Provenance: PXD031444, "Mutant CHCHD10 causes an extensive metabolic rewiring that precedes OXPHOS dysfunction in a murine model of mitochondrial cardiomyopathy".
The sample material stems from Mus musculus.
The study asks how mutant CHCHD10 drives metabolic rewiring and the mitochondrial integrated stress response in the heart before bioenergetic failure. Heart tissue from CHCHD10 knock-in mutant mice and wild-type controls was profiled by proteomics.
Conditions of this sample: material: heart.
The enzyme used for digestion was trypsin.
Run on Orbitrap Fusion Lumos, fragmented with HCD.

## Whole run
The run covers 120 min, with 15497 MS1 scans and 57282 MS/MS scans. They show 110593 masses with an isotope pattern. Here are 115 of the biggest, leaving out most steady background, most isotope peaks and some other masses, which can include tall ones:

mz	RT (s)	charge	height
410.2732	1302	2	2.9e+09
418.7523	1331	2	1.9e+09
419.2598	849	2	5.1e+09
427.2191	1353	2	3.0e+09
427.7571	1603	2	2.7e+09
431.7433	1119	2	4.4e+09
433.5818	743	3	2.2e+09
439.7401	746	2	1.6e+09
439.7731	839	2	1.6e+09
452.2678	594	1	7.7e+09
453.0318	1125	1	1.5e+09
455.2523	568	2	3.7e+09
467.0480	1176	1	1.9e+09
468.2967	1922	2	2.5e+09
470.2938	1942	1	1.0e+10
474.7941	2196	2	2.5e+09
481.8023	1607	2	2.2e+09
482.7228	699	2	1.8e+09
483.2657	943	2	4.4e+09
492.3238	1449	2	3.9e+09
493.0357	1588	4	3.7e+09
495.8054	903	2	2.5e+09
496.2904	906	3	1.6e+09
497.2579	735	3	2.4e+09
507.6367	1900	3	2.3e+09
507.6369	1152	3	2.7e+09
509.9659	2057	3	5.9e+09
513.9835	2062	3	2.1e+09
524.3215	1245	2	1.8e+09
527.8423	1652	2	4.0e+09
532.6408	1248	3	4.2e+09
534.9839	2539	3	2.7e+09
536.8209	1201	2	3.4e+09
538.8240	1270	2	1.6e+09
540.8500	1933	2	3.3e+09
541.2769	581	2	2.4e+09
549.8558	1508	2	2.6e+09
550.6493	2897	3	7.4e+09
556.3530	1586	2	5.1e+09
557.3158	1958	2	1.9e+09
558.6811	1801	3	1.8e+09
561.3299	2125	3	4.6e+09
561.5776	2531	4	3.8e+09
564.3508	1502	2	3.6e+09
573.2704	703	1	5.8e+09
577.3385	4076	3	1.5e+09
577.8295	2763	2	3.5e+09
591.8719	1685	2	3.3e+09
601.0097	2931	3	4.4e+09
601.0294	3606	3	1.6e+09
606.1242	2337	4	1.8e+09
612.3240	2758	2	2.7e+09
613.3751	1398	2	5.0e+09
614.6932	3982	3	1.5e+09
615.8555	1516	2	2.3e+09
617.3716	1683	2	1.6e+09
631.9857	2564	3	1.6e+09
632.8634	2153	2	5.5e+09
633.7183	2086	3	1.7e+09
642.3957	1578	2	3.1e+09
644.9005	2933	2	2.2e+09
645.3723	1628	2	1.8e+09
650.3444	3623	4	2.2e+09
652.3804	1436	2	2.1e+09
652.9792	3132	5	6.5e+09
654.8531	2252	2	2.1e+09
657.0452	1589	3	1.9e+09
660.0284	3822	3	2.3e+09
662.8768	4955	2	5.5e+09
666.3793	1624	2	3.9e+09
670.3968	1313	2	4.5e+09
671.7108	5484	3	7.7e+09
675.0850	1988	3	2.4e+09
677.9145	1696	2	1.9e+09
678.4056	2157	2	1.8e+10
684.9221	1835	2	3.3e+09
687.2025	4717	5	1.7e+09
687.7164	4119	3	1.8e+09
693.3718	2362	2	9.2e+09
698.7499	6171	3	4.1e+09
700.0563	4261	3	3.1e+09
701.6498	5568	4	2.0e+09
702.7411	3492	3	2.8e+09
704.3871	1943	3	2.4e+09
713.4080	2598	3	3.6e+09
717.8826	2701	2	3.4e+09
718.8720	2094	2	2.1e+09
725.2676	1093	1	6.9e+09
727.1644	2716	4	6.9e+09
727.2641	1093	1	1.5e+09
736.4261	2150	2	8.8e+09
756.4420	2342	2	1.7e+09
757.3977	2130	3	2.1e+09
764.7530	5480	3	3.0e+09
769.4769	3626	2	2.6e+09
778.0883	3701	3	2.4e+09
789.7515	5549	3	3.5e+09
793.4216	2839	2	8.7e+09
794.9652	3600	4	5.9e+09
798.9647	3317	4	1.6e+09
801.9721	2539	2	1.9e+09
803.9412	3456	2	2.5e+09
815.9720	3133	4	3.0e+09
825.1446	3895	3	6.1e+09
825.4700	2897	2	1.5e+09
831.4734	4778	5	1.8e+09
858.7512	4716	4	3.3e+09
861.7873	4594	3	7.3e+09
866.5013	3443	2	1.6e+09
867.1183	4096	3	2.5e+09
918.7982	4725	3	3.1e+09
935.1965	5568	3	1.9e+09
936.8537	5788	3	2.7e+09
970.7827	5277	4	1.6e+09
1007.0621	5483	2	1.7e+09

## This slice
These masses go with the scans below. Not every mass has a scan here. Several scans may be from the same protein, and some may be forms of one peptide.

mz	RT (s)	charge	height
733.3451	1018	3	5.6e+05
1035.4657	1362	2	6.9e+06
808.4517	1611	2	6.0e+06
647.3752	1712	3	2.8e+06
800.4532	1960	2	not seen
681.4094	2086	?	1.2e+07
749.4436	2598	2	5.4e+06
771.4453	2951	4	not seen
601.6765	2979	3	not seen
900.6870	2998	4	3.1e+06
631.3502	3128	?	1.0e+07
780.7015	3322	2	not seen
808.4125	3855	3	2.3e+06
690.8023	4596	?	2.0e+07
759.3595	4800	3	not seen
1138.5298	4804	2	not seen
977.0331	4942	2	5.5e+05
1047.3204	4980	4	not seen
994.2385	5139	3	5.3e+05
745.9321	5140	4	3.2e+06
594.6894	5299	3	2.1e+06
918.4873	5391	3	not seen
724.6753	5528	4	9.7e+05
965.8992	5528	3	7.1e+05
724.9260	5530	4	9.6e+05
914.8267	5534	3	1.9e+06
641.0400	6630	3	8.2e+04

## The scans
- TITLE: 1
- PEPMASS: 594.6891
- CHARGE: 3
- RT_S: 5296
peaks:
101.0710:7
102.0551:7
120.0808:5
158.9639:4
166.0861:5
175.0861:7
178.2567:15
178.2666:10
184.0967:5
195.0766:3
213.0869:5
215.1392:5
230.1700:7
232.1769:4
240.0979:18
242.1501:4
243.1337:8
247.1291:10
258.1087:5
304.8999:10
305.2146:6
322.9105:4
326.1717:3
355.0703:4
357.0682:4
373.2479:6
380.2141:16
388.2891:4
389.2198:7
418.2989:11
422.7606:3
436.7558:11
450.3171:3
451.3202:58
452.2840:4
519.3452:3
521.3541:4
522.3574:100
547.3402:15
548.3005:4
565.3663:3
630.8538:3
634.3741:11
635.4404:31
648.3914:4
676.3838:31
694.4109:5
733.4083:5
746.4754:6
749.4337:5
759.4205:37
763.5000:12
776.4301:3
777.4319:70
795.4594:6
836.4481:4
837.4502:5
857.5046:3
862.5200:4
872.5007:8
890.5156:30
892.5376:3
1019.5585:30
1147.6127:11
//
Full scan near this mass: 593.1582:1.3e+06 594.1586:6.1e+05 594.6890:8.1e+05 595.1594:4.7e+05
First choice: (+304.21)-LEETLEQLAK(+304.21)
Estimated confidence: 95%
Could also be: (+304.21)-LEETIEQLAK(+304.21) 5%
Protein: Oxysterol-binding protein 1 (Osbp, Q3B7Z2) (or a close relative)
Annotated peaks (best match): 451.3202 [y1] | 522.3574 [y2] | 635.4404 [y3] | 763.5000 [y4] | 892.5376 [y5] | 418.2989 [b1] | 547.3402 [b2] | 676.3838 [b3] | 777.4319 [b4] | 890.5156 [b5] | 1019.5585 [b6] | 1147.6127 [b7] | 746.4754 [y4-17] | 759.4205 [b4-18] | 872.5007 [b5-18] | 519.3452 [a2] | 648.3914 [a3] | 749.4337 [a4] | 862.5200 [a5] | 215.1392 [internal-TL] | 240.0979 [internal-EQ-18] | 242.1501 [internal-QL] | 243.1337 [internal-LE] | 258.1087 [internal-EQ] | 101.0710 [imm Q] | 102.0551 [imm E] | 305.2146 [whole tag]

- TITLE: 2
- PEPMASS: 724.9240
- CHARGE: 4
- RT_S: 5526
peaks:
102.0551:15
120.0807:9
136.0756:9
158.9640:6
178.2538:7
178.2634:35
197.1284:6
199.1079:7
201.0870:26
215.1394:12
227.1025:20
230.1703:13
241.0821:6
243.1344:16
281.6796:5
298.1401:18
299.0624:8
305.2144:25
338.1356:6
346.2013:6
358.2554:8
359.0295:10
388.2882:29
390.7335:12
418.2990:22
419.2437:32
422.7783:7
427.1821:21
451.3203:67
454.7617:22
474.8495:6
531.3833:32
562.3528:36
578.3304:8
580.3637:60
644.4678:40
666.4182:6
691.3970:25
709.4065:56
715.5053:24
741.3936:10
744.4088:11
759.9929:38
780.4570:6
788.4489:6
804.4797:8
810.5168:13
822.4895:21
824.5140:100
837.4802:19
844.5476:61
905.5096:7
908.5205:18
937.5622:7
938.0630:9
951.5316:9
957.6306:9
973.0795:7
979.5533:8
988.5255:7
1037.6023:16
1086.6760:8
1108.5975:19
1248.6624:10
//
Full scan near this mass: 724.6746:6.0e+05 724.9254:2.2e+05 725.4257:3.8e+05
First choice: (+304.21)-LLLAELEK(+304.21)EPEAEIEEK(+304.21) as its M+1 isotope
Estimated confidence: 99%
Protein: Inositol hexakisphosphate and diphosphoinositol-pentakisphosphate kinase 1 (Ppip5k1, A2ARP1)
Annotated peaks: 451.3203 [y1] | 580.3637 [y2] | 709.4065 [y3] | 822.4895 [y4] | 951.5316 [y5] | 1248.6624 [y8] | 905.5096 [y10^2] | 418.2990 [b1] | 531.3833 [b2] | 644.4678 [b3] | 715.5053 [b4] | 844.5476 [b5] | 957.6306 [b6] | 1086.6760 [b7] | 759.9929 [b8^2] | 824.5140 [b9^2] | 937.5622 [b11^2] | 973.0795 [b12^2] | 1037.6023 [b13^2] | 562.3528 [y2-18] | 281.6796 [y2-18^2] | 691.3970 [y3-18] | 346.2013 [y3-18^2] | 804.4797 [y4-18] | 199.1079 [internal-EP-28] | 201.0870 [internal-AE] | 215.1394 [internal-EL-28] | 227.1025 [internal-EP] | 243.1344 [internal-EL] | 298.1401 [internal-PEA] | 427.1821 [internal-EPEA] | 788.4489 [internal-EK(+304.21)EP] | 102.0551 [imm E] | 305.2144 [whole tag] | 938.0630 [b11^2 13C]

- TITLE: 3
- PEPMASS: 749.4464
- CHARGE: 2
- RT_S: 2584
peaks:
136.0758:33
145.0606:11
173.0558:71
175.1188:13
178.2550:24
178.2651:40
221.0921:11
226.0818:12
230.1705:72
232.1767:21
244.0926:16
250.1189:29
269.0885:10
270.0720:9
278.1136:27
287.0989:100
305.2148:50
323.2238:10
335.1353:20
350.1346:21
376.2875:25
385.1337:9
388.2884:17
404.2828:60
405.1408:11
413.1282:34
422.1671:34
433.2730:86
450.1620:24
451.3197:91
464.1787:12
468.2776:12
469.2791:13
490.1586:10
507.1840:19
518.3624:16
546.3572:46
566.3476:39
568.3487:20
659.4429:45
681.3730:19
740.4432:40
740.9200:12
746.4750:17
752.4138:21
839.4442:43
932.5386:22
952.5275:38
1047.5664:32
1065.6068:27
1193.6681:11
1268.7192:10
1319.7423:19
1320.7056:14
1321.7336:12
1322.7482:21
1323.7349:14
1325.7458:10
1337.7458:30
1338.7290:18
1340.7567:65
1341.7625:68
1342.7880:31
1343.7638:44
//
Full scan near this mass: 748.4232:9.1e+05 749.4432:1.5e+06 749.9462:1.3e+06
First choice: (+304.21)-QILSADDK(+304.21)
Estimated confidence: 99%
Protein: Serine-threonine kinase receptor-associated protein (Strap, Q9Z1Z2)
Annotated peaks: 451.3197 [y1] | 566.3476 [y2] | 681.3730 [y3] | 752.4138 [y4] | 839.4442 [y5] | 952.5275 [y6] | 1065.6068 [y7] | 433.2730 [b1] | 546.3572 [b2] | 659.4429 [b3] | 746.4750 [b4] | 932.5386 [b6] | 1047.5664 [b7] | 518.3624 [a2] | 740.4432 [precursor-18^2] | 305.2148 [whole tag]

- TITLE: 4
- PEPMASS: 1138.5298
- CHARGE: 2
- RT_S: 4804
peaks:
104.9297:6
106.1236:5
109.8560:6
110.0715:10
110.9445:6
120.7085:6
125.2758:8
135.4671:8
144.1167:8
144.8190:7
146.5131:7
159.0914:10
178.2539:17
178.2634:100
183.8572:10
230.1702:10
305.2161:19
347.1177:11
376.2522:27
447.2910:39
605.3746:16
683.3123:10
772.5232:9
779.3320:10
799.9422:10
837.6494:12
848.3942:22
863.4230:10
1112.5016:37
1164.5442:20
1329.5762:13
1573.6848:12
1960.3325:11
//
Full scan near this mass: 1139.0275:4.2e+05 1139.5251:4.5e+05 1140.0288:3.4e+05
First choice: (+304.21)-AAWGEETDYTPVWC(+57.02)MR
Estimated confidence: 90%
Protein: Uroporphyrinogen decarboxylase (Urod, P70697)
Annotated peaks: 848.3942 [y6] | 1112.5016 [y8] | 376.2522 [b1] | 447.2910 [b2] | 1164.5442 [b8] | 605.3746 [a3] | 159.0914 [imm W] | 305.2161 [whole tag]

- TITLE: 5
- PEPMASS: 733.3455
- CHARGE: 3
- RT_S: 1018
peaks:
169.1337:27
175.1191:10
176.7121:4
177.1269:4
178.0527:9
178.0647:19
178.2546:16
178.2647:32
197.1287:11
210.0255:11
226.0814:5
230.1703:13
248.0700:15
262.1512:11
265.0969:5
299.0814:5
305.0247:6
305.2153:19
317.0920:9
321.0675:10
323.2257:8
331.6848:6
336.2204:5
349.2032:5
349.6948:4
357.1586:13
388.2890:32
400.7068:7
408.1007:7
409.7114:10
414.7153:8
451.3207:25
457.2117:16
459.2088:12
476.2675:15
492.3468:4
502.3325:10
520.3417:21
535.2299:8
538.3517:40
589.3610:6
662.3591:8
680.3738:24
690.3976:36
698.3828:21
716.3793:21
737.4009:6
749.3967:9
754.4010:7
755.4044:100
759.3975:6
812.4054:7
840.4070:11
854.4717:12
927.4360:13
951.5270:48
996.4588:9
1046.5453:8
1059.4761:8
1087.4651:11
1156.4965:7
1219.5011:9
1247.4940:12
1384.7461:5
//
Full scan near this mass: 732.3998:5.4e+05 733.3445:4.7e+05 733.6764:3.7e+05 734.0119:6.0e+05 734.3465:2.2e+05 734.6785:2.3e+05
First choice: K(+304.21)SC(+57.02)C(+57.02)SC(+57.02)C(+57.02)PVGC(+57.02)SK(+304.21)
Estimated confidence: 95%
Protein: Metallothionein-1 (Mt1, P02802)
Annotated peaks: 451.3207 [y1] | 538.3517 [y2] | 698.3828 [y3] | 349.6948 [y3^2] | 755.4044 [y4] | 854.4717 [y5] | 951.5270 [y6] | 476.2675 [y6^2] | 520.3417 [b2] | 680.3738 [b3] | 840.4070 [b4] | 927.4360 [b5] | 1087.4651 [b6] | 1247.4940 [b7] | 737.4009 [y4-18] | 502.3325 [b2-18] | 662.3591 [b3-18] | 331.6848 [b3-18^2] | 535.2299 [b6-18^2] | 492.3468 [a2] | 812.4054 [a4] | 1059.4761 [a6] | 1219.5011 [a7] | 169.1337 [internal-PV-28] | 197.1287 [internal-PV] | 248.0700 [internal-SC(+57.02)] | 321.0675 [internal-C(+57.02)C(+57.02)] | 357.1586 [internal-C(+57.02)PV] | 408.1007 [internal-SC(+57.02)C(+57.02)] | 305.2153 [whole tag]

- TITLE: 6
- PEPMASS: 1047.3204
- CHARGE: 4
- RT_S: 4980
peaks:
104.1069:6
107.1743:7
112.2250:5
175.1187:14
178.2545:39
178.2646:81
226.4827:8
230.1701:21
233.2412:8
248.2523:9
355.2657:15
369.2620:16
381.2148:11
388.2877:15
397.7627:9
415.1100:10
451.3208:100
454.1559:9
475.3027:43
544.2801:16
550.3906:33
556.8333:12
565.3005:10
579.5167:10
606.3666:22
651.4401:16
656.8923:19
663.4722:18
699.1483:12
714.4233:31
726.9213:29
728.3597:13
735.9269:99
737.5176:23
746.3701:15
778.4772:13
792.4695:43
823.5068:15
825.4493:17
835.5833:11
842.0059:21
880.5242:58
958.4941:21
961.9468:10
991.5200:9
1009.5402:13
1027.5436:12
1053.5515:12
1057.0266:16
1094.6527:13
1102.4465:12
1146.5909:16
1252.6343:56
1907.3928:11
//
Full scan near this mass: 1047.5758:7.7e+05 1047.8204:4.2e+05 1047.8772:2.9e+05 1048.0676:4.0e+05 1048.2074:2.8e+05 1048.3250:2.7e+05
First choice: (+304.21)-K(+304.21)PDYVTTGIVPDWGDSIEVK(+304.21)DEDQIQGLR
Estimated confidence: 90%
Protein: Methionine aminopeptidase 1D, mitochondrial (Metap1d, Q9CPW9)
Annotated peaks: 175.1187 [y1] | 714.4233 [y6] | 958.4941 [y8] | 1053.5515 [y16^2] | 1146.5909 [y17^2] | 1252.6343 [y19^2] | 737.5176 [b1] | 369.2620 [b1^2] | 475.3027 [b3^2] | 556.8333 [b4^2] | 606.3666 [b5^2] | 656.8923 [b6^2] | 735.9269 [b8^2] | 792.4695 [b9^2] | 842.0059 [b10^2] | 1094.6527 [b4-18] | 726.9213 [b8-18^2]

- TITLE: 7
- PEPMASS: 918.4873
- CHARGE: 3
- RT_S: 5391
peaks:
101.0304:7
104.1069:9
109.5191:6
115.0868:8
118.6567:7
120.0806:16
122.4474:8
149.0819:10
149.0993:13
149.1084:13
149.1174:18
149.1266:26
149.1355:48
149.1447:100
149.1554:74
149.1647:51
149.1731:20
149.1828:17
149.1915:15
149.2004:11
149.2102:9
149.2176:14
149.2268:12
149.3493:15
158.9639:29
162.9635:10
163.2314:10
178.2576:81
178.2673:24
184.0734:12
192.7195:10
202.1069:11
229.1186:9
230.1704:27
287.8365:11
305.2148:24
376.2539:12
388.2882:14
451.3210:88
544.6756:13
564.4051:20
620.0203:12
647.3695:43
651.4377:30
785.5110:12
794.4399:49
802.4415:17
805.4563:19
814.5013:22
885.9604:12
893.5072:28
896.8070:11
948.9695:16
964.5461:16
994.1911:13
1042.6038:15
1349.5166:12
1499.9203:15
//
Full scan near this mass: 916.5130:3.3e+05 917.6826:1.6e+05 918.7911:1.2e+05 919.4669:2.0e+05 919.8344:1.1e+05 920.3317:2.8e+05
First choice: (+304.21)-ADGVFVASGSC(+57.02)LDQLDYSLK(+304.21)
Estimated confidence: 99%
Protein: Plexin-C1 (Plxnc1, Q9QZC2)
Annotated peaks: 451.3210 [y1] | 564.4051 [y2] | 651.4377 [y3] | 814.5013 [y4] | 1042.6038 [y6] | 376.2539 [b1] | 647.3695 [b4] | 794.4399 [b5] | 893.5072 [b6] | 964.5461 [b7] | 120.0806 [imm F] | 305.2148 [whole tag]

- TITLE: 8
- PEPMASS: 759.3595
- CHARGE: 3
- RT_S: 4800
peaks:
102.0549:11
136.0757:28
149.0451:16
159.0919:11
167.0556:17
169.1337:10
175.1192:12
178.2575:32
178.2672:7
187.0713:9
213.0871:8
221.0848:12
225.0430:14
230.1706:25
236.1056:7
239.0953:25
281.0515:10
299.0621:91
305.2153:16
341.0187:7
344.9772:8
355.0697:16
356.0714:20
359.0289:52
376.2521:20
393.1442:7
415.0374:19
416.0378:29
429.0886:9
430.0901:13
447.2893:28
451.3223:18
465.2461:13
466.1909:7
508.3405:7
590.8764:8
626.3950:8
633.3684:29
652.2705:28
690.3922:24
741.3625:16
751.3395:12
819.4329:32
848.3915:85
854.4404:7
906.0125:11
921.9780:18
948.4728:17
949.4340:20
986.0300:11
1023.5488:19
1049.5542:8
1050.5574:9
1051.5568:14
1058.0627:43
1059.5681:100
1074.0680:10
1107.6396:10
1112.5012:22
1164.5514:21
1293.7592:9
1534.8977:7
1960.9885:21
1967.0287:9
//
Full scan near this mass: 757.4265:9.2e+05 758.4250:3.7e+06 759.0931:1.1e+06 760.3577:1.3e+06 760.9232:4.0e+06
Same neutral mass as scan 4, at another charge and at about the same time. The peaks in common include that scan's b1, b2, b8, y6 and y8.
First choice: (+304.21)-AAWGEETDYTPVWC(+57.02)MR
Estimated confidence: 90%
Protein: Uroporphyrinogen decarboxylase (Urod, P70697)
Annotated peaks: 175.1192 [y1] | 466.1909 [y3] | 652.2705 [y4] | 751.3395 [y5] | 848.3915 [y6] | 949.4340 [y7] | 1112.5012 [y8] | 376.2521 [b1] | 447.2893 [b2] | 633.3684 [b3] | 690.3922 [b4] | 819.4329 [b5] | 948.4728 [b6] | 1164.5514 [b8] | 102.0549 [imm E] | 136.0757 [imm Y] | 159.0919 [imm W] | 305.2153 [whole tag]

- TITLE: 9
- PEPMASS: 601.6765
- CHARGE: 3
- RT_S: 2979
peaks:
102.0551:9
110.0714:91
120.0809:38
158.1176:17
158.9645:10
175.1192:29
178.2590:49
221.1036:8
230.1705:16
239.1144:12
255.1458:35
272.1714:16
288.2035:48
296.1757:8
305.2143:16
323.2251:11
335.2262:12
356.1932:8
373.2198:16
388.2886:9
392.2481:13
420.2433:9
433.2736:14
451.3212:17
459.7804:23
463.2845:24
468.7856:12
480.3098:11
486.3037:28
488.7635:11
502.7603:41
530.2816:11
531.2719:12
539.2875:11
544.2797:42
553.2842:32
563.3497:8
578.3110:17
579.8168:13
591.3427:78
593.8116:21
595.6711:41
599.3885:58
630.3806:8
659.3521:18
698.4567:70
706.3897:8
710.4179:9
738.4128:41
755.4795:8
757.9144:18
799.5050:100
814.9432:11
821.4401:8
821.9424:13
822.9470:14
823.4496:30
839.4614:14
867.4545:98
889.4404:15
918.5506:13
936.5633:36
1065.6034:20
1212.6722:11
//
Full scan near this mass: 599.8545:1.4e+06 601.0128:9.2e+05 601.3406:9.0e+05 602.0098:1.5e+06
First choice: (+304.21)-SAQFEHTVLITPR
Estimated confidence: 99%
Protein: Methionine aminopeptidase 1D, mitochondrial (Metap1d, Q9CPW9)
Annotated peaks: 175.1192 [y1] | 272.1714 [y2] | 373.2198 [y3] | 486.3037 [y4] | 599.3885 [y5] | 698.4567 [y6] | 799.5050 [y7] | 936.5633 [y8] | 468.7856 [y8^2] | 1065.6034 [y9] | 1212.6722 [y10] | 706.3897 [y12^2] | 392.2481 [b1] | 463.2845 [b2] | 591.3427 [b3] | 738.4128 [b4] | 867.4545 [b5] | 502.7603 [b6^2] | 553.2842 [b7^2] | 255.1458 [y2-17] | 356.1932 [y3-17] | 918.5506 [y8-18] | 459.7804 [y8-18^2] | 544.2797 [b7-18^2] | 593.8116 [b8-18^2] | 757.9144 [b11-17^2] | 563.3497 [a3] | 710.4179 [a4] | 839.4614 [a5] | 595.6711 [precursor-18^3] | 221.1036 [internal-HT-18] | 239.1144 [internal-HT] | 102.0551 [imm E] | 110.0714 [imm H] | 120.0809 [imm F] | 305.2143 [whole tag]

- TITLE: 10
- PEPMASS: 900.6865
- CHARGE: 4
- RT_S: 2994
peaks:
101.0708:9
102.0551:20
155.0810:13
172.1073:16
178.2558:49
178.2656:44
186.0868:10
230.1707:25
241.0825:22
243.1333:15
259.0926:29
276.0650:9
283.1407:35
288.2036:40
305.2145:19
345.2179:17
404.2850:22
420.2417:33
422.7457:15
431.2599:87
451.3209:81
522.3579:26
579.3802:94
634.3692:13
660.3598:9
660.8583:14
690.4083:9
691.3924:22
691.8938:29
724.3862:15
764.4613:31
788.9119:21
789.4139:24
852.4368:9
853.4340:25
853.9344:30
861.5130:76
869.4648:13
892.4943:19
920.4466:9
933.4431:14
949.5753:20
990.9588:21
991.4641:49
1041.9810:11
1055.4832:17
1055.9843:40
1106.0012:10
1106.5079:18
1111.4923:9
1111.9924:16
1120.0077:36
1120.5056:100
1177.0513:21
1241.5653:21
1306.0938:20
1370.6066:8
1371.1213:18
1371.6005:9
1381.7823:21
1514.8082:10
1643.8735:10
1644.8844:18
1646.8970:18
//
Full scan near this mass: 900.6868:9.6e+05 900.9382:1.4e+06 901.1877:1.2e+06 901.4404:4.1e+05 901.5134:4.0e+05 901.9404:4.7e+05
First choice: (+304.21)-VTEGTIREEQEEC(+57.02)DEELEEEPGQGAK(+304.21)
Estimated confidence: 99%
Protein: Band 4.1-like protein 2 (Epb41l2, O70318)
Annotated peaks: 451.3209 [y1] | 522.3579 [y2] | 579.3802 [y3] | 764.4613 [y5] | 861.5130 [y6] | 431.2599 [y6^2] | 404.2850 [b1] | 634.3692 [b3] | 691.3924 [b4] | 660.3598 [b9^2] | 724.3862 [b10^2] | 788.9119 [b11^2] | 853.4340 [b12^2] | 933.4431 [b13^2] | 990.9588 [b14^2] | 1055.4832 [b15^2] | 1120.0077 [b16^2] | 690.4083 [y4-17] | 422.7457 [y6-17^2] | 1111.4923 [b16-17^2] | 283.1407 [internal-PGQ] | 101.0708 [imm Q] | 102.0551 [imm E] | 305.2145 [whole tag] | 789.4139 [b11^2 13C] | 853.9344 [b12^2 13C] | 991.4641 [b14^2 13C] | 1055.9843 [b15^2 13C] | 1111.9924 [b16-17^2 13C]

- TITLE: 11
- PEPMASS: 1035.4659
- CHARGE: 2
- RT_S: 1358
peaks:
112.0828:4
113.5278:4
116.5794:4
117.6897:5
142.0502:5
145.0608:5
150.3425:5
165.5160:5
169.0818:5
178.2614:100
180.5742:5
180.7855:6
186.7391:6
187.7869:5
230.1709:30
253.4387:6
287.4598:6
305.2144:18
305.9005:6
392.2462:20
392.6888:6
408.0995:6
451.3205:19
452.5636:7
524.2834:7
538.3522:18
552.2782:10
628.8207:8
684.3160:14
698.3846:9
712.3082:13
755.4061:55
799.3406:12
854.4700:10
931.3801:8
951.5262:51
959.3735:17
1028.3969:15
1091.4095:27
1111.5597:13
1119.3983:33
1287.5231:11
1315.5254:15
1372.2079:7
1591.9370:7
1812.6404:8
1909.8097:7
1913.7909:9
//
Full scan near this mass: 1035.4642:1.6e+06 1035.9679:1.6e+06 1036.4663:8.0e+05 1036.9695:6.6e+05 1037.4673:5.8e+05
Against scan 5, the neutral mass is about 128.10 Da lighter. Shared peaks include that scan's y1, y2, y3, y4, y5 and y6. Moved by the same mass: that scan's b2 to 392.2462 (b1 here), b3 to 552.2782 (b2 here), b4 to 712.3082 (b3 here), b5 to 799.3406 (b4 here), b6 to 959.3735 (b5 here).
First choice: (+304.21)-SC(+57.02)C(+57.02)SC(+57.02)C(+57.02)PVGC(+57.02)SK(+304.21)
Estimated confidence: 99%
Protein: Metallothionein-1 (Mt1, P02802)
Annotated peaks: 451.3205 [y1] | 538.3522 [y2] | 698.3846 [y3] | 755.4061 [y4] | 854.4700 [y5] | 951.5262 [y6] | 1111.5597 [y7] | 392.2462 [b1] | 552.2782 [b2] | 712.3082 [b3] | 799.3406 [b4] | 959.3735 [b5] | 1119.3983 [b6] | 1315.5254 [b8] | 524.2834 [a2] | 684.3160 [a3] | 931.3801 [a5] | 1091.4095 [a6] | 1287.5231 [a8] | 408.0995 [internal-C(+57.02)C(+57.02)S] | 305.2144 [whole tag]

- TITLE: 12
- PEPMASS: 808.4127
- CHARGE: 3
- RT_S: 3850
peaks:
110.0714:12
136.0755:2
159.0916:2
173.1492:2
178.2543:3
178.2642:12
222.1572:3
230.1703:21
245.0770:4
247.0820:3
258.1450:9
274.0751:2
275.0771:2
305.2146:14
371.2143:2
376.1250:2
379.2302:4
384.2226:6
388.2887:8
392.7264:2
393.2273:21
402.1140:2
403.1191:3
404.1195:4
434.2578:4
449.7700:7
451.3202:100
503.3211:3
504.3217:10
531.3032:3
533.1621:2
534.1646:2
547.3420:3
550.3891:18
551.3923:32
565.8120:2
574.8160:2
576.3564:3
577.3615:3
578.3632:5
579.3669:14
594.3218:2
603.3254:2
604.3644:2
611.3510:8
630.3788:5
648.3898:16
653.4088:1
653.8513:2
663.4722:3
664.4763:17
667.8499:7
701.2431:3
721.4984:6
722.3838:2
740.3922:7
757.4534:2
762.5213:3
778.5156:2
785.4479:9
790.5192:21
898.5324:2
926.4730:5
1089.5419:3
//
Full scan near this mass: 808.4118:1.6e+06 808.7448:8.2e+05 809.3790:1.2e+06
First choice: (+304.21)-ELTHIYSGEYWEC(+57.02)K(+304.21)
Estimated confidence: 99%
Protein: Oxysterol-binding protein 1 (Osbp, Q3B7Z2)
Annotated peaks: 451.3202 [y1] | 611.3510 [y2] | 740.3922 [y3] | 926.4730 [y4] | 1089.5419 [y5] | 434.2578 [b1] | 547.3420 [b2] | 648.3898 [b3] | 785.4479 [b4] | 393.2273 [b4^2] | 898.5324 [b5] | 449.7700 [b5^2] | 531.3032 [b6^2] | 574.8160 [b7^2] | 603.3254 [b8^2] | 667.8499 [b9^2] | 594.3218 [y2-17] | 722.3838 [y3-18] | 630.3788 [b3-18] | 384.2226 [b4-18^2] | 565.8120 [b7-18^2] | 757.4534 [a4] | 110.0714 [imm H] | 136.0755 [imm Y] | 159.0916 [imm W] | 305.2146 [whole tag]

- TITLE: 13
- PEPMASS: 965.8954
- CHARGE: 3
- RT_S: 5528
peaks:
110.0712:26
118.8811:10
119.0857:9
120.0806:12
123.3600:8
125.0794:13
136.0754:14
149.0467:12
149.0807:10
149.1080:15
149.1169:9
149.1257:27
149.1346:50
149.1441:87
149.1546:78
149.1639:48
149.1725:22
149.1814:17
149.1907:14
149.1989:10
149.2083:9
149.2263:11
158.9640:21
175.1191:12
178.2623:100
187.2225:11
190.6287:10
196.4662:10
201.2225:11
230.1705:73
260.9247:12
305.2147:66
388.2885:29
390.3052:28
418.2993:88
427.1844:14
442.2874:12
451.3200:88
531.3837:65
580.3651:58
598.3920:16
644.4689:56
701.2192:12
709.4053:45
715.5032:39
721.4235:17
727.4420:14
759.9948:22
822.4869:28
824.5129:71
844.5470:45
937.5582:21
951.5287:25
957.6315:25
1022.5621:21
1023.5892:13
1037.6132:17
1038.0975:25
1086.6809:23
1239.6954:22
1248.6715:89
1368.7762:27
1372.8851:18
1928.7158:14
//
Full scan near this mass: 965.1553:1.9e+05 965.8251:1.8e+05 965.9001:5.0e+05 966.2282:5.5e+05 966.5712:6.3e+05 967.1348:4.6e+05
First choice: (+304.21)-LLLAELEK(+304.21)EPEAEIEEK(+304.21)
Estimated confidence: 99%
Protein: Inositol hexakisphosphate and diphosphoinositol-pentakisphosphate kinase 1 (Ppip5k1, A2ARP1)
Annotated peaks: 451.3200 [y1] | 580.3651 [y2] | 709.4053 [y3] | 822.4869 [y4] | 951.5287 [y5] | 1022.5621 [y6] | 1248.6715 [y8] | 1239.6954 [y16^2] | 418.2993 [b1] | 531.3837 [b2] | 644.4689 [b3] | 715.5032 [b4] | 844.5470 [b5] | 957.6315 [b6] | 1086.6809 [b7] | 759.9948 [b8^2] | 824.5129 [b9^2] | 937.5582 [b11^2] | 1037.6132 [b13^2] | 390.3052 [a1] | 427.1844 [internal-EPEA] | 305.2147 [whole tag]

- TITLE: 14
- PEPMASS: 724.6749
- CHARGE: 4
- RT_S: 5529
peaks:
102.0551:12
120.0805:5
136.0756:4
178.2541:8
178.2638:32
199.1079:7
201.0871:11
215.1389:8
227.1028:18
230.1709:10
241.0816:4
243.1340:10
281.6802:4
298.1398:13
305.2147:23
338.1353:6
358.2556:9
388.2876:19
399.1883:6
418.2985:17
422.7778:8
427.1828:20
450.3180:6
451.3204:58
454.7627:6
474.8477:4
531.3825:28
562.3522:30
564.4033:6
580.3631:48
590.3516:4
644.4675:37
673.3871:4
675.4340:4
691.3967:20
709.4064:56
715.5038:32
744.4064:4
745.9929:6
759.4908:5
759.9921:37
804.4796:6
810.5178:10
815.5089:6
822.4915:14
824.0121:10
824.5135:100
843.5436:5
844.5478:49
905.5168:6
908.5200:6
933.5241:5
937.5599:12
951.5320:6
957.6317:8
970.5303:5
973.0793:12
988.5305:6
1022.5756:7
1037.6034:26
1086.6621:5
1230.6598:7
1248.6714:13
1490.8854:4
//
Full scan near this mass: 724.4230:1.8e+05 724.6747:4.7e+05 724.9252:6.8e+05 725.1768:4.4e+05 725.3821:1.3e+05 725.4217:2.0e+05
Same neutral mass as scan 13, in a different charge state and at about the same time. Recurring here: scan 13's b13^2, y1, y2, y3, y4, y5, y6 and y8.
First choice: (+304.21)-LLLAELEK(+304.21)EPEAEIEEK(+304.21)
Estimated confidence: 99%
Protein: Inositol hexakisphosphate and diphosphoinositol-pentakisphosphate kinase 1 (Ppip5k1, A2ARP1)
Annotated peaks: 451.3204 [y1] | 580.3631 [y2] | 709.4064 [y3] | 822.4915 [y4] | 951.5320 [y5] | 1022.5756 [y6] | 1248.6714 [y8] | 905.5168 [y10^2] | 418.2985 [b1] | 531.3825 [b2] | 644.4675 [b3] | 715.5038 [b4] | 844.5478 [b5] | 957.6317 [b6] | 759.9921 [b8^2] | 824.5135 [b9^2] | 937.5599 [b11^2] | 973.0793 [b12^2] | 1037.6034 [b13^2] | 562.3522 [y2-18] | 281.6802 [y2-18^2] | 691.3967 [y3-18] | 804.4796 [y4-18] | 933.5241 [y5-18] | 1230.6598 [y8-18] | 815.5089 [b9-18^2] | 199.1079 [internal-EP-28] | 201.0871 [internal-AE] | 215.1389 [internal-EL-28] | 227.1028 [internal-EP] | 243.1340 [internal-EL] | 298.1398 [internal-PEA] | 427.1828 [internal-EPEA] | 675.4340 [internal-LEK(+304.21)] | 102.0551 [imm E] | 305.2147 [whole tag]

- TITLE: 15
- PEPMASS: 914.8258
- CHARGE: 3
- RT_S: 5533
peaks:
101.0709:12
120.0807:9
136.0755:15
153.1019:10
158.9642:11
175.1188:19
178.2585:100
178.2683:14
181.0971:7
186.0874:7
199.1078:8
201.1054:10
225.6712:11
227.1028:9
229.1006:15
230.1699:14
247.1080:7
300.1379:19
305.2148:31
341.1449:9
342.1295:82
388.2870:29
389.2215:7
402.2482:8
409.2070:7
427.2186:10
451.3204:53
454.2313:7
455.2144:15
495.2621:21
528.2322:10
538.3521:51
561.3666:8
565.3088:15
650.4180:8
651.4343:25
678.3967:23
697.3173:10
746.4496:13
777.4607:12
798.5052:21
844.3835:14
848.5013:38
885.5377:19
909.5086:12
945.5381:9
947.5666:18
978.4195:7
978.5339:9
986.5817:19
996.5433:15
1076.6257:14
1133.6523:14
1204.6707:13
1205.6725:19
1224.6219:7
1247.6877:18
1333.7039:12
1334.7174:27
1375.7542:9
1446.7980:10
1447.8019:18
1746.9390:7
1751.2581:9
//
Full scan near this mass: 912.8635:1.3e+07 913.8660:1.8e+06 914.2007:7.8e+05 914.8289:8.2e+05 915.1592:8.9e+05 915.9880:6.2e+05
First choice: unassigned

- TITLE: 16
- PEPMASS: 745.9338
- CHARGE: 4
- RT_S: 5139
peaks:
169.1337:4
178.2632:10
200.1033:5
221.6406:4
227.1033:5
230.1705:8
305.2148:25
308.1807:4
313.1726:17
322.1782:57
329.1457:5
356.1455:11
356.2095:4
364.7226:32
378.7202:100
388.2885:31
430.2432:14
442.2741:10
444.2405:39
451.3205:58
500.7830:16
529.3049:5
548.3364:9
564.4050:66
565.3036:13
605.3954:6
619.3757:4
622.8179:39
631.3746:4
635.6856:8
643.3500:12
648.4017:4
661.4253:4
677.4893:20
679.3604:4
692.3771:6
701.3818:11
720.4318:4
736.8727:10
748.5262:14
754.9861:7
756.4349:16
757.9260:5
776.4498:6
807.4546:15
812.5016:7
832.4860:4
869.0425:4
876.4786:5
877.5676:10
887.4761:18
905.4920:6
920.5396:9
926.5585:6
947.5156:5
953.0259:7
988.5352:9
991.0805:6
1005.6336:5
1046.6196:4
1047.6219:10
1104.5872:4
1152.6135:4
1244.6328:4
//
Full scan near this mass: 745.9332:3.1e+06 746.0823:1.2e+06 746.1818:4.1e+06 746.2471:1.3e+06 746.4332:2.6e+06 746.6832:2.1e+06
First choice: (+304.21)-HSNLMLEDLDK(+304.21)AQEAILK(+304.21)
Estimated confidence: 99%
Protein: Band 4.1-like protein 2 (Epb41l2, O70318)
Annotated peaks: 451.3205 [y1] | 564.4050 [y2] | 677.4893 [y3] | 748.5262 [y4] | 877.5676 [y5] | 1005.6336 [y6] | 754.9861 [y8^2] | 812.5016 [y9^2] | 869.0425 [y10^2] | 926.5585 [y11^2] | 991.0805 [y12^2] | 1047.6219 [y13^2] | 442.2741 [b1] | 221.6406 [b1^2] | 529.3049 [b2] | 643.3500 [b3] | 322.1782 [b3^2] | 756.4349 [b4] | 378.7202 [b4^2] | 887.4761 [b5] | 444.2405 [b5^2] | 500.7830 [b6^2] | 565.3036 [b7^2] | 1244.6328 [b8] | 622.8179 [b8^2] | 679.3604 [b9^2] | 736.8727 [b10^2] | 953.0259 [b11^2] | 635.6856 [b11^3] | 988.5352 [b12^2] | 1152.6135 [b15^2] | 313.1726 [b3-18^2] | 200.1033 [internal-AQ] | 329.1457 [internal-AQE] | 548.3364 [internal-DK(+304.21)] | 619.3757 [internal-DK(+304.21)A] | 661.4253 [internal-LDK(+304.21)] | 776.4498 [internal-DLDK(+304.21)] | 305.2148 [whole tag]

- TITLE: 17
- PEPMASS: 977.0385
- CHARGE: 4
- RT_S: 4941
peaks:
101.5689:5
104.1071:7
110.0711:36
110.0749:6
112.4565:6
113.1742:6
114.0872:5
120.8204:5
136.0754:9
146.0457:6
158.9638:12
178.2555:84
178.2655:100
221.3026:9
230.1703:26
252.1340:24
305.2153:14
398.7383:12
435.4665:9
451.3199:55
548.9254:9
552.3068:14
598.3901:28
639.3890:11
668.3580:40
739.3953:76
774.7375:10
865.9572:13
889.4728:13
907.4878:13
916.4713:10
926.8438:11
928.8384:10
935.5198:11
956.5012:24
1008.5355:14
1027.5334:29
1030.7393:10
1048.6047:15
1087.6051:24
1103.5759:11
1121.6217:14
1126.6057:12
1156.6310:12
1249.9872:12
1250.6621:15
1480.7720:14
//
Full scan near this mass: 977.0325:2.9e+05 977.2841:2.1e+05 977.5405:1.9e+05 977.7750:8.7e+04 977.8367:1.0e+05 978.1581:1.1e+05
First choice: (+304.21)-SFEAPATINSASLHPEK(+304.21)EFLVAGGEDFK(+304.21) as its M+1 isotope
Estimated confidence: 90%
Protein: Serine-threonine kinase receptor-associated protein (Strap, Q9Z1Z2)
Annotated peaks: 451.3199 [y1] | 598.3901 [y2] | 956.5012 [y6] | 1027.5334 [y7] | 1126.6057 [y8] | 1087.6051 [y14^2] | 668.3580 [b3] | 739.3953 [b4] | 907.4878 [b6] | 1008.5355 [b7] | 1121.6217 [b8] | 1480.7720 [b12] | 865.9572 [b14^2] | 926.8438 [b20^3] | 889.4728 [b6-18] | 1250.6621 [b18-18^2] | 935.5198 [internal-PEK(+304.21)EF] | 1048.6047 [internal-PEK(+304.21)EFL] | 110.0711 [imm H] | 305.2153 [whole tag]

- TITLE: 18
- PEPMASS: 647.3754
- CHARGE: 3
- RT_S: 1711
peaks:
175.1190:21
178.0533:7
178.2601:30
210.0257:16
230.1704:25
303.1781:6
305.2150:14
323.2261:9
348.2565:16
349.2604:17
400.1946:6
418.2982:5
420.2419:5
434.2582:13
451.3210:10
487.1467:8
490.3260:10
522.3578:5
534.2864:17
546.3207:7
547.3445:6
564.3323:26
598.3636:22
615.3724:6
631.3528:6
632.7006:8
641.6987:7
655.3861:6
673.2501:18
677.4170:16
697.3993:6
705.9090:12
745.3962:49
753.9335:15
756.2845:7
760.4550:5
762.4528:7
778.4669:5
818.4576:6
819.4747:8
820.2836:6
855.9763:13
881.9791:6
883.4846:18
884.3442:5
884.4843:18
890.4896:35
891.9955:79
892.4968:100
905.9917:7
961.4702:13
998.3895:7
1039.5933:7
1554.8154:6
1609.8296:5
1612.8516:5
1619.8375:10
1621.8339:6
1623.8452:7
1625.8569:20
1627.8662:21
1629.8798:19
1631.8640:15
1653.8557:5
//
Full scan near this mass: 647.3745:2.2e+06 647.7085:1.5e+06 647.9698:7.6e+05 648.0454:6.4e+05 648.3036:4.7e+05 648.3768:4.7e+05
First choice: (+304.21)-ELK(+304.21)TDNTLNQR
Estimated confidence: 99%
Protein: Polypyrimidine tract-binding protein 2 (Ptbp2, Q91Z31)
Annotated peaks: 175.1190 [y1] | 303.1781 [y2] | 631.3528 [y5] | 745.3962 [y6] | 961.4702 [y8] | 753.9335 [y10^2] | 434.2582 [b1] | 547.3445 [b2] | 490.3260 [b3^2] | 598.3636 [b5^2] | 655.3861 [b6^2] | 705.9090 [b7^2] | 762.4528 [b8^2] | 819.4747 [b9^2] | 400.1946 [y3-17] | 641.6987 [precursor-17^3] | 305.2150 [whole tag]

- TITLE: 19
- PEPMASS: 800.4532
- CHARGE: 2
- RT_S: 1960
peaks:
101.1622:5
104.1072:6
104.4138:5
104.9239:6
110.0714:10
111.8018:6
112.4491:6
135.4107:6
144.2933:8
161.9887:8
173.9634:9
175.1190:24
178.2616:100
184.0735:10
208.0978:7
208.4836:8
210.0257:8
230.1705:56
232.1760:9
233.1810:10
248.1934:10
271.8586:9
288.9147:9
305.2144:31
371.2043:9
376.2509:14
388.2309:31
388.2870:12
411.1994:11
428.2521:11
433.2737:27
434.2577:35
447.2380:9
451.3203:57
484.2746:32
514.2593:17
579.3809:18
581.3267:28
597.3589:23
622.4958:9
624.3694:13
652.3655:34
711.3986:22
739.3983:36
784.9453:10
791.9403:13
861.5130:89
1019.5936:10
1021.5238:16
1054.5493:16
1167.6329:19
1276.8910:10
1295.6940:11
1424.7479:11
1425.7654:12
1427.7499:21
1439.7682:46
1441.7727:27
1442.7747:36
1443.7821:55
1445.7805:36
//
First choice: (+304.21)-EFASPGQQK(+304.21)
Estimated confidence: 99%
Protein: Voltage-gated monoatomic cation channel TMEM109 (Tmem109, Q3UBX0)
Annotated peaks: 451.3203 [y1] | 579.3809 [y2] | 861.5130 [y5] | 1019.5936 [y7] | 434.2577 [b1] | 581.3267 [b2] | 652.3655 [b3] | 739.3983 [b4] | 1021.5238 [b7] | 624.3694 [a3] | 711.3986 [a4] | 791.9403 [precursor-17^2] | 411.1994 [internal-PGQQ] | 305.2144 [whole tag]

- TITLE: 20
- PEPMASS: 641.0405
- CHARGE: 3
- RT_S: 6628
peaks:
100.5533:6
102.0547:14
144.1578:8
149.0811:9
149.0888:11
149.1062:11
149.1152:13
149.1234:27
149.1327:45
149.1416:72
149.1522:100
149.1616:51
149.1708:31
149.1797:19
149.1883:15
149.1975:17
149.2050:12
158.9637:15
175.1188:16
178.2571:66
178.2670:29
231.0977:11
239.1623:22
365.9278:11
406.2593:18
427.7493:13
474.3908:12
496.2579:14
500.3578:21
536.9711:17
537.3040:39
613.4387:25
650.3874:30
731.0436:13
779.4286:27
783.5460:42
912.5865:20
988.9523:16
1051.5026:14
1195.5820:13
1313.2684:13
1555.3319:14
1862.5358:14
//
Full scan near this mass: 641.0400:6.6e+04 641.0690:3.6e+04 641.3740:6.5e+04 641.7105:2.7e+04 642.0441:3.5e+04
First choice: (+304.21)-TMLETEEGILLLVR
Estimated confidence: 99%
Protein: Protein diaphanous homolog 1 (Diaph1, O08808)
Annotated peaks: 175.1188 [y1] | 500.3578 [y4] | 613.4387 [y5] | 783.5460 [y7] | 912.5865 [y8] | 406.2593 [b1] | 537.3040 [b2] | 650.3874 [b3] | 779.4286 [b4] | 1195.5820 [b8] | 102.0547 [imm E]

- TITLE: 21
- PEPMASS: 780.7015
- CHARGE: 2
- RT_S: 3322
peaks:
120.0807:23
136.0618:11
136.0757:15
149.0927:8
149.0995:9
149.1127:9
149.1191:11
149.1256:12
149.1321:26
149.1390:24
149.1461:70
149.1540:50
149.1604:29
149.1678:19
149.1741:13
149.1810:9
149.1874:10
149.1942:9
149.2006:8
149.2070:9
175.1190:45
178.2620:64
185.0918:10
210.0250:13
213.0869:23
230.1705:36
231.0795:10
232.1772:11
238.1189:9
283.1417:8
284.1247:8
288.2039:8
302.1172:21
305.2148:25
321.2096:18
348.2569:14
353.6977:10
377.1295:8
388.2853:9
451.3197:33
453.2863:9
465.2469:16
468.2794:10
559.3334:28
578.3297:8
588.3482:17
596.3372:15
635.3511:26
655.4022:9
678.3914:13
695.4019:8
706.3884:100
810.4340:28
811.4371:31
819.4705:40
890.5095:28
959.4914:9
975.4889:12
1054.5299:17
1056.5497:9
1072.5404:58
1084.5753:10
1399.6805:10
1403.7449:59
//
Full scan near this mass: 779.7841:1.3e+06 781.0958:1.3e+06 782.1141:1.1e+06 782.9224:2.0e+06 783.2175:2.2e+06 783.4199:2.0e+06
First choice: unidentified

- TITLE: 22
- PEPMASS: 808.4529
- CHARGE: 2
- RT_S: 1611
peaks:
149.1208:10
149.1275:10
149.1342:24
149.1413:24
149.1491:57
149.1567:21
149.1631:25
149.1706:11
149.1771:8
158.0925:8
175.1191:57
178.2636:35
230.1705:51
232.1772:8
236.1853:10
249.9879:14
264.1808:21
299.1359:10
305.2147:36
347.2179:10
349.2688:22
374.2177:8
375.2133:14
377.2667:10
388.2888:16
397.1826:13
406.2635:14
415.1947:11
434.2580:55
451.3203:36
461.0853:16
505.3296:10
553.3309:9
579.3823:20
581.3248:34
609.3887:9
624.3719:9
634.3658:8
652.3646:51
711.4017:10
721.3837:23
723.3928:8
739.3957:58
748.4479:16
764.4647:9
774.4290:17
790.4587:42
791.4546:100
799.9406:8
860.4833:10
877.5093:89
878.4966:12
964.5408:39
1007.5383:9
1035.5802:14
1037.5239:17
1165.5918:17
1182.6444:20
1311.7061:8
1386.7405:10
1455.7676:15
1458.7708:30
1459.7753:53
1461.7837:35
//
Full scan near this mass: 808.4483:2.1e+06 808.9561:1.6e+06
Compared with scan 19, this peptide measures about 16.00 Da heavier. Recurring here: scan 19's b1, b2, b3, b4, y1 and y2. Shifted by that mass: that scan's b7 to 1037.5239, y5 to 877.5093, y7 to 1035.5802.
First choice: (+304.21)-EFASP(+15.99)GQQK(+304.21)
Estimated confidence: 90%
Protein: Voltage-gated monoatomic cation channel TMEM109 (Tmem109, Q3UBX0)
Annotated peaks: 451.3203 [y1] | 579.3823 [y2] | 764.4647 [y4] | 877.5093 [y5] | 964.5408 [y6] | 1035.5802 [y7] | 1182.6444 [y8] | 434.2580 [b1] | 581.3248 [b2] | 652.3646 [b3] | 739.3957 [b4] | 1037.5239 [b7] | 1165.5918 [b8] | 374.2177 [y4-17^2] | 860.4833 [y5-17] | 721.3837 [b4-18] | 406.2635 [a1] | 553.3309 [a2] | 624.3719 [a3] | 711.4017 [a4] | 799.9406 [precursor-17^2] | 299.1359 [internal-P(+15.99)GQ] | 305.2147 [whole tag]

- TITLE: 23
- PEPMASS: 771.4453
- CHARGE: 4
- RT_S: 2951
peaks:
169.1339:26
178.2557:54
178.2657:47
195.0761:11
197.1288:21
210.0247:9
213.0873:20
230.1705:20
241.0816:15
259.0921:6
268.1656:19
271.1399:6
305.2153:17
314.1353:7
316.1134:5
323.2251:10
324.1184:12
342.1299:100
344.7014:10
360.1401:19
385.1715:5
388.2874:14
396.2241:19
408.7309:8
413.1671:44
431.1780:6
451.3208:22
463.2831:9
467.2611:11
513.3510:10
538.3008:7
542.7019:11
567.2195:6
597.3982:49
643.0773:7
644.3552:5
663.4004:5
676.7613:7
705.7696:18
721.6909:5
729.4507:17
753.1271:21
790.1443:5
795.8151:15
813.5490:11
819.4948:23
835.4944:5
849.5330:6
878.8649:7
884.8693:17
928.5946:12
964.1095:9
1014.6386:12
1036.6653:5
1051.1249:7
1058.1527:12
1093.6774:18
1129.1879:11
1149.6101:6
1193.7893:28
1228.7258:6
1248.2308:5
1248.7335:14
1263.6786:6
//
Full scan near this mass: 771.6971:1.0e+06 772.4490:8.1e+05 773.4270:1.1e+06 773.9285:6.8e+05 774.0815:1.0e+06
First choice: (+42.01)-SETAPVAQAASTATEK(+304.21)PAAAK(+304.21)K(+304.21)
Estimated confidence: 99%
Protein: Histone H1.1 (H1-1, P43275)
Annotated peaks: 451.3208 [y1] | 513.3510 [y4^2] | 1193.7893 [y6] | 597.3982 [y6^2] | 813.5490 [y7^2] | 542.7019 [y7^3] | 928.5946 [y9^2] | 964.1095 [y10^2] | 643.0773 [y10^3] | 1014.6386 [y11^2] | 676.7613 [y11^3] | 1058.1527 [y12^2] | 705.7696 [y12^3] | 1093.6774 [y13^2] | 729.4507 [y13^3] | 1129.1879 [y14^2] | 753.1271 [y14^3] | 795.8151 [y15^3] | 819.4948 [y16^3] | 884.8693 [y18^3] | 259.0921 [b2] | 360.1401 [b3] | 431.1780 [b4] | 241.0816 [b2-18] | 342.1299 [b3-18] | 413.1671 [b4-18] | 169.1339 [internal-PV-28] | 197.1288 [internal-PV] | 268.1656 [internal-APV] | 271.1399 [internal-AQA] | 396.2241 [internal-PVAQ] | 467.2611 [internal-PVAQA] | 538.3008 [internal-PVAQAA] | 663.4004 [internal-TEK(+304.21)] | 305.2153 [whole tag]

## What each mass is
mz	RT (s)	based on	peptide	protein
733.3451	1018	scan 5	K(+304.21)SC(+57.02)C(+57.02)SC(+57.02)C(+57.02)PVGC(+57.02)SK(+304.21)	Mt1
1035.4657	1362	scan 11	(+304.21)-SC(+57.02)C(+57.02)SC(+57.02)C(+57.02)PVGC(+57.02)SK(+304.21)	Mt1
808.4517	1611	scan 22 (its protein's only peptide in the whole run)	(+304.21)-EFASP(+15.99)GQQK(+304.21)	Tmem109 (rests on one peptide)
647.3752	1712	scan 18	(+304.21)-ELK(+304.21)TDNTLNQR	Ptbp2
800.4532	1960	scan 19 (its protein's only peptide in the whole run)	(+304.21)-EFASPGQQK(+304.21)	Tmem109 (rests on one peptide)
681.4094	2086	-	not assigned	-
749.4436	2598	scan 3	(+304.21)-QILSADDK(+304.21)	Strap
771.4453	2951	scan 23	(+42.01)-SETAPVAQAASTATEK(+304.21)PAAAK(+304.21)K(+304.21)	H1-1
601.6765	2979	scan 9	(+304.21)-SAQFEHTVLITPR	Metap1d
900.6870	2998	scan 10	(+304.21)-VTEGTIREEQEEC(+57.02)DEELEEEPGQGAK(+304.21)	Epb41l2
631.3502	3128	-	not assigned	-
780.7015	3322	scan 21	not assigned	-
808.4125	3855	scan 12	(+304.21)-ELTHIYSGEYWEC(+57.02)K(+304.21)	Osbp
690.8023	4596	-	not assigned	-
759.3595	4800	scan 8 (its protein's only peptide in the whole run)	(+304.21)-AAWGEETDYTPVWC(+57.02)MR	Urod (rests on one peptide)
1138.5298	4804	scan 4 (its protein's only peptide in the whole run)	(+304.21)-AAWGEETDYTPVWC(+57.02)MR	Urod (rests on one peptide)
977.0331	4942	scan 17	(+304.21)-SFEAPATINSASLHPEK(+304.21)EFLVAGGEDFK(+304.21) as its M+1 isotope	Strap
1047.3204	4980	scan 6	(+304.21)-K(+304.21)PDYVTTGIVPDWGDSIEVK(+304.21)DEDQIQGLR	Metap1d
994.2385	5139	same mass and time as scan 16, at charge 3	(+304.21)-HSNLMLEDLDK(+304.21)AQEAILK(+304.21)	Epb41l2
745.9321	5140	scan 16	(+304.21)-HSNLMLEDLDK(+304.21)AQEAILK(+304.21)	Epb41l2
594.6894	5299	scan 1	(+304.21)-LEETLEQLAK(+304.21)	Osbp (or a close relative)
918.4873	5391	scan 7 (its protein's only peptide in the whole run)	(+304.21)-ADGVFVASGSC(+57.02)LDQLDYSLK(+304.21)	Plxnc1 (rests on one peptide)
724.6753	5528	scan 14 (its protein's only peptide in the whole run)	(+304.21)-LLLAELEK(+304.21)EPEAEIEEK(+304.21)	Ppip5k1 (rests on one peptide)
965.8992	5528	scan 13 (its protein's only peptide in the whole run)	(+304.21)-LLLAELEK(+304.21)EPEAEIEEK(+304.21)	Ppip5k1 (rests on one peptide)
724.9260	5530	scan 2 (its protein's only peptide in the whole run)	(+304.21)-LLLAELEK(+304.21)EPEAEIEEK(+304.21) as its M+1 isotope	Ppip5k1 (rests on one peptide)
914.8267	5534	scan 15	not assigned	-
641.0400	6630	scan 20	(+304.21)-TMLETEEGILLLVR	Diaph1

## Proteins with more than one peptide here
- Scans 1 and 12: 2 peptides of Oxysterol-binding protein 1 (Osbp, Q3B7Z2). These scans cover residues 302-311 and 780-793 of its 805 residues. 1 of the peptides could also come from a close relative.
- Scans 3 and 17: 2 peptides of Serine-threonine kinase receptor-associated protein (Strap, Q9Z1Z2). These scans cover residues 157-164 and 219-246 of its 350 residues.
- Scans 5 and 11: 2 peptides of Metallothionein-1 (Mt1, P02802). These scans cover residues 31-43 of its 61 residues.
- Scans 6 and 9: 2 peptides of Methionine aminopeptidase 1D, mitochondrial (Metap1d, Q9CPW9). These scans cover residues 70-98 and 311-323 of its 335 residues.
- Scans 10 and 16: 2 peptides of Band 4.1-like protein 2 (Epb41l2, O70318). These scans cover residues 609-626 and 744-769 of its 988 residues.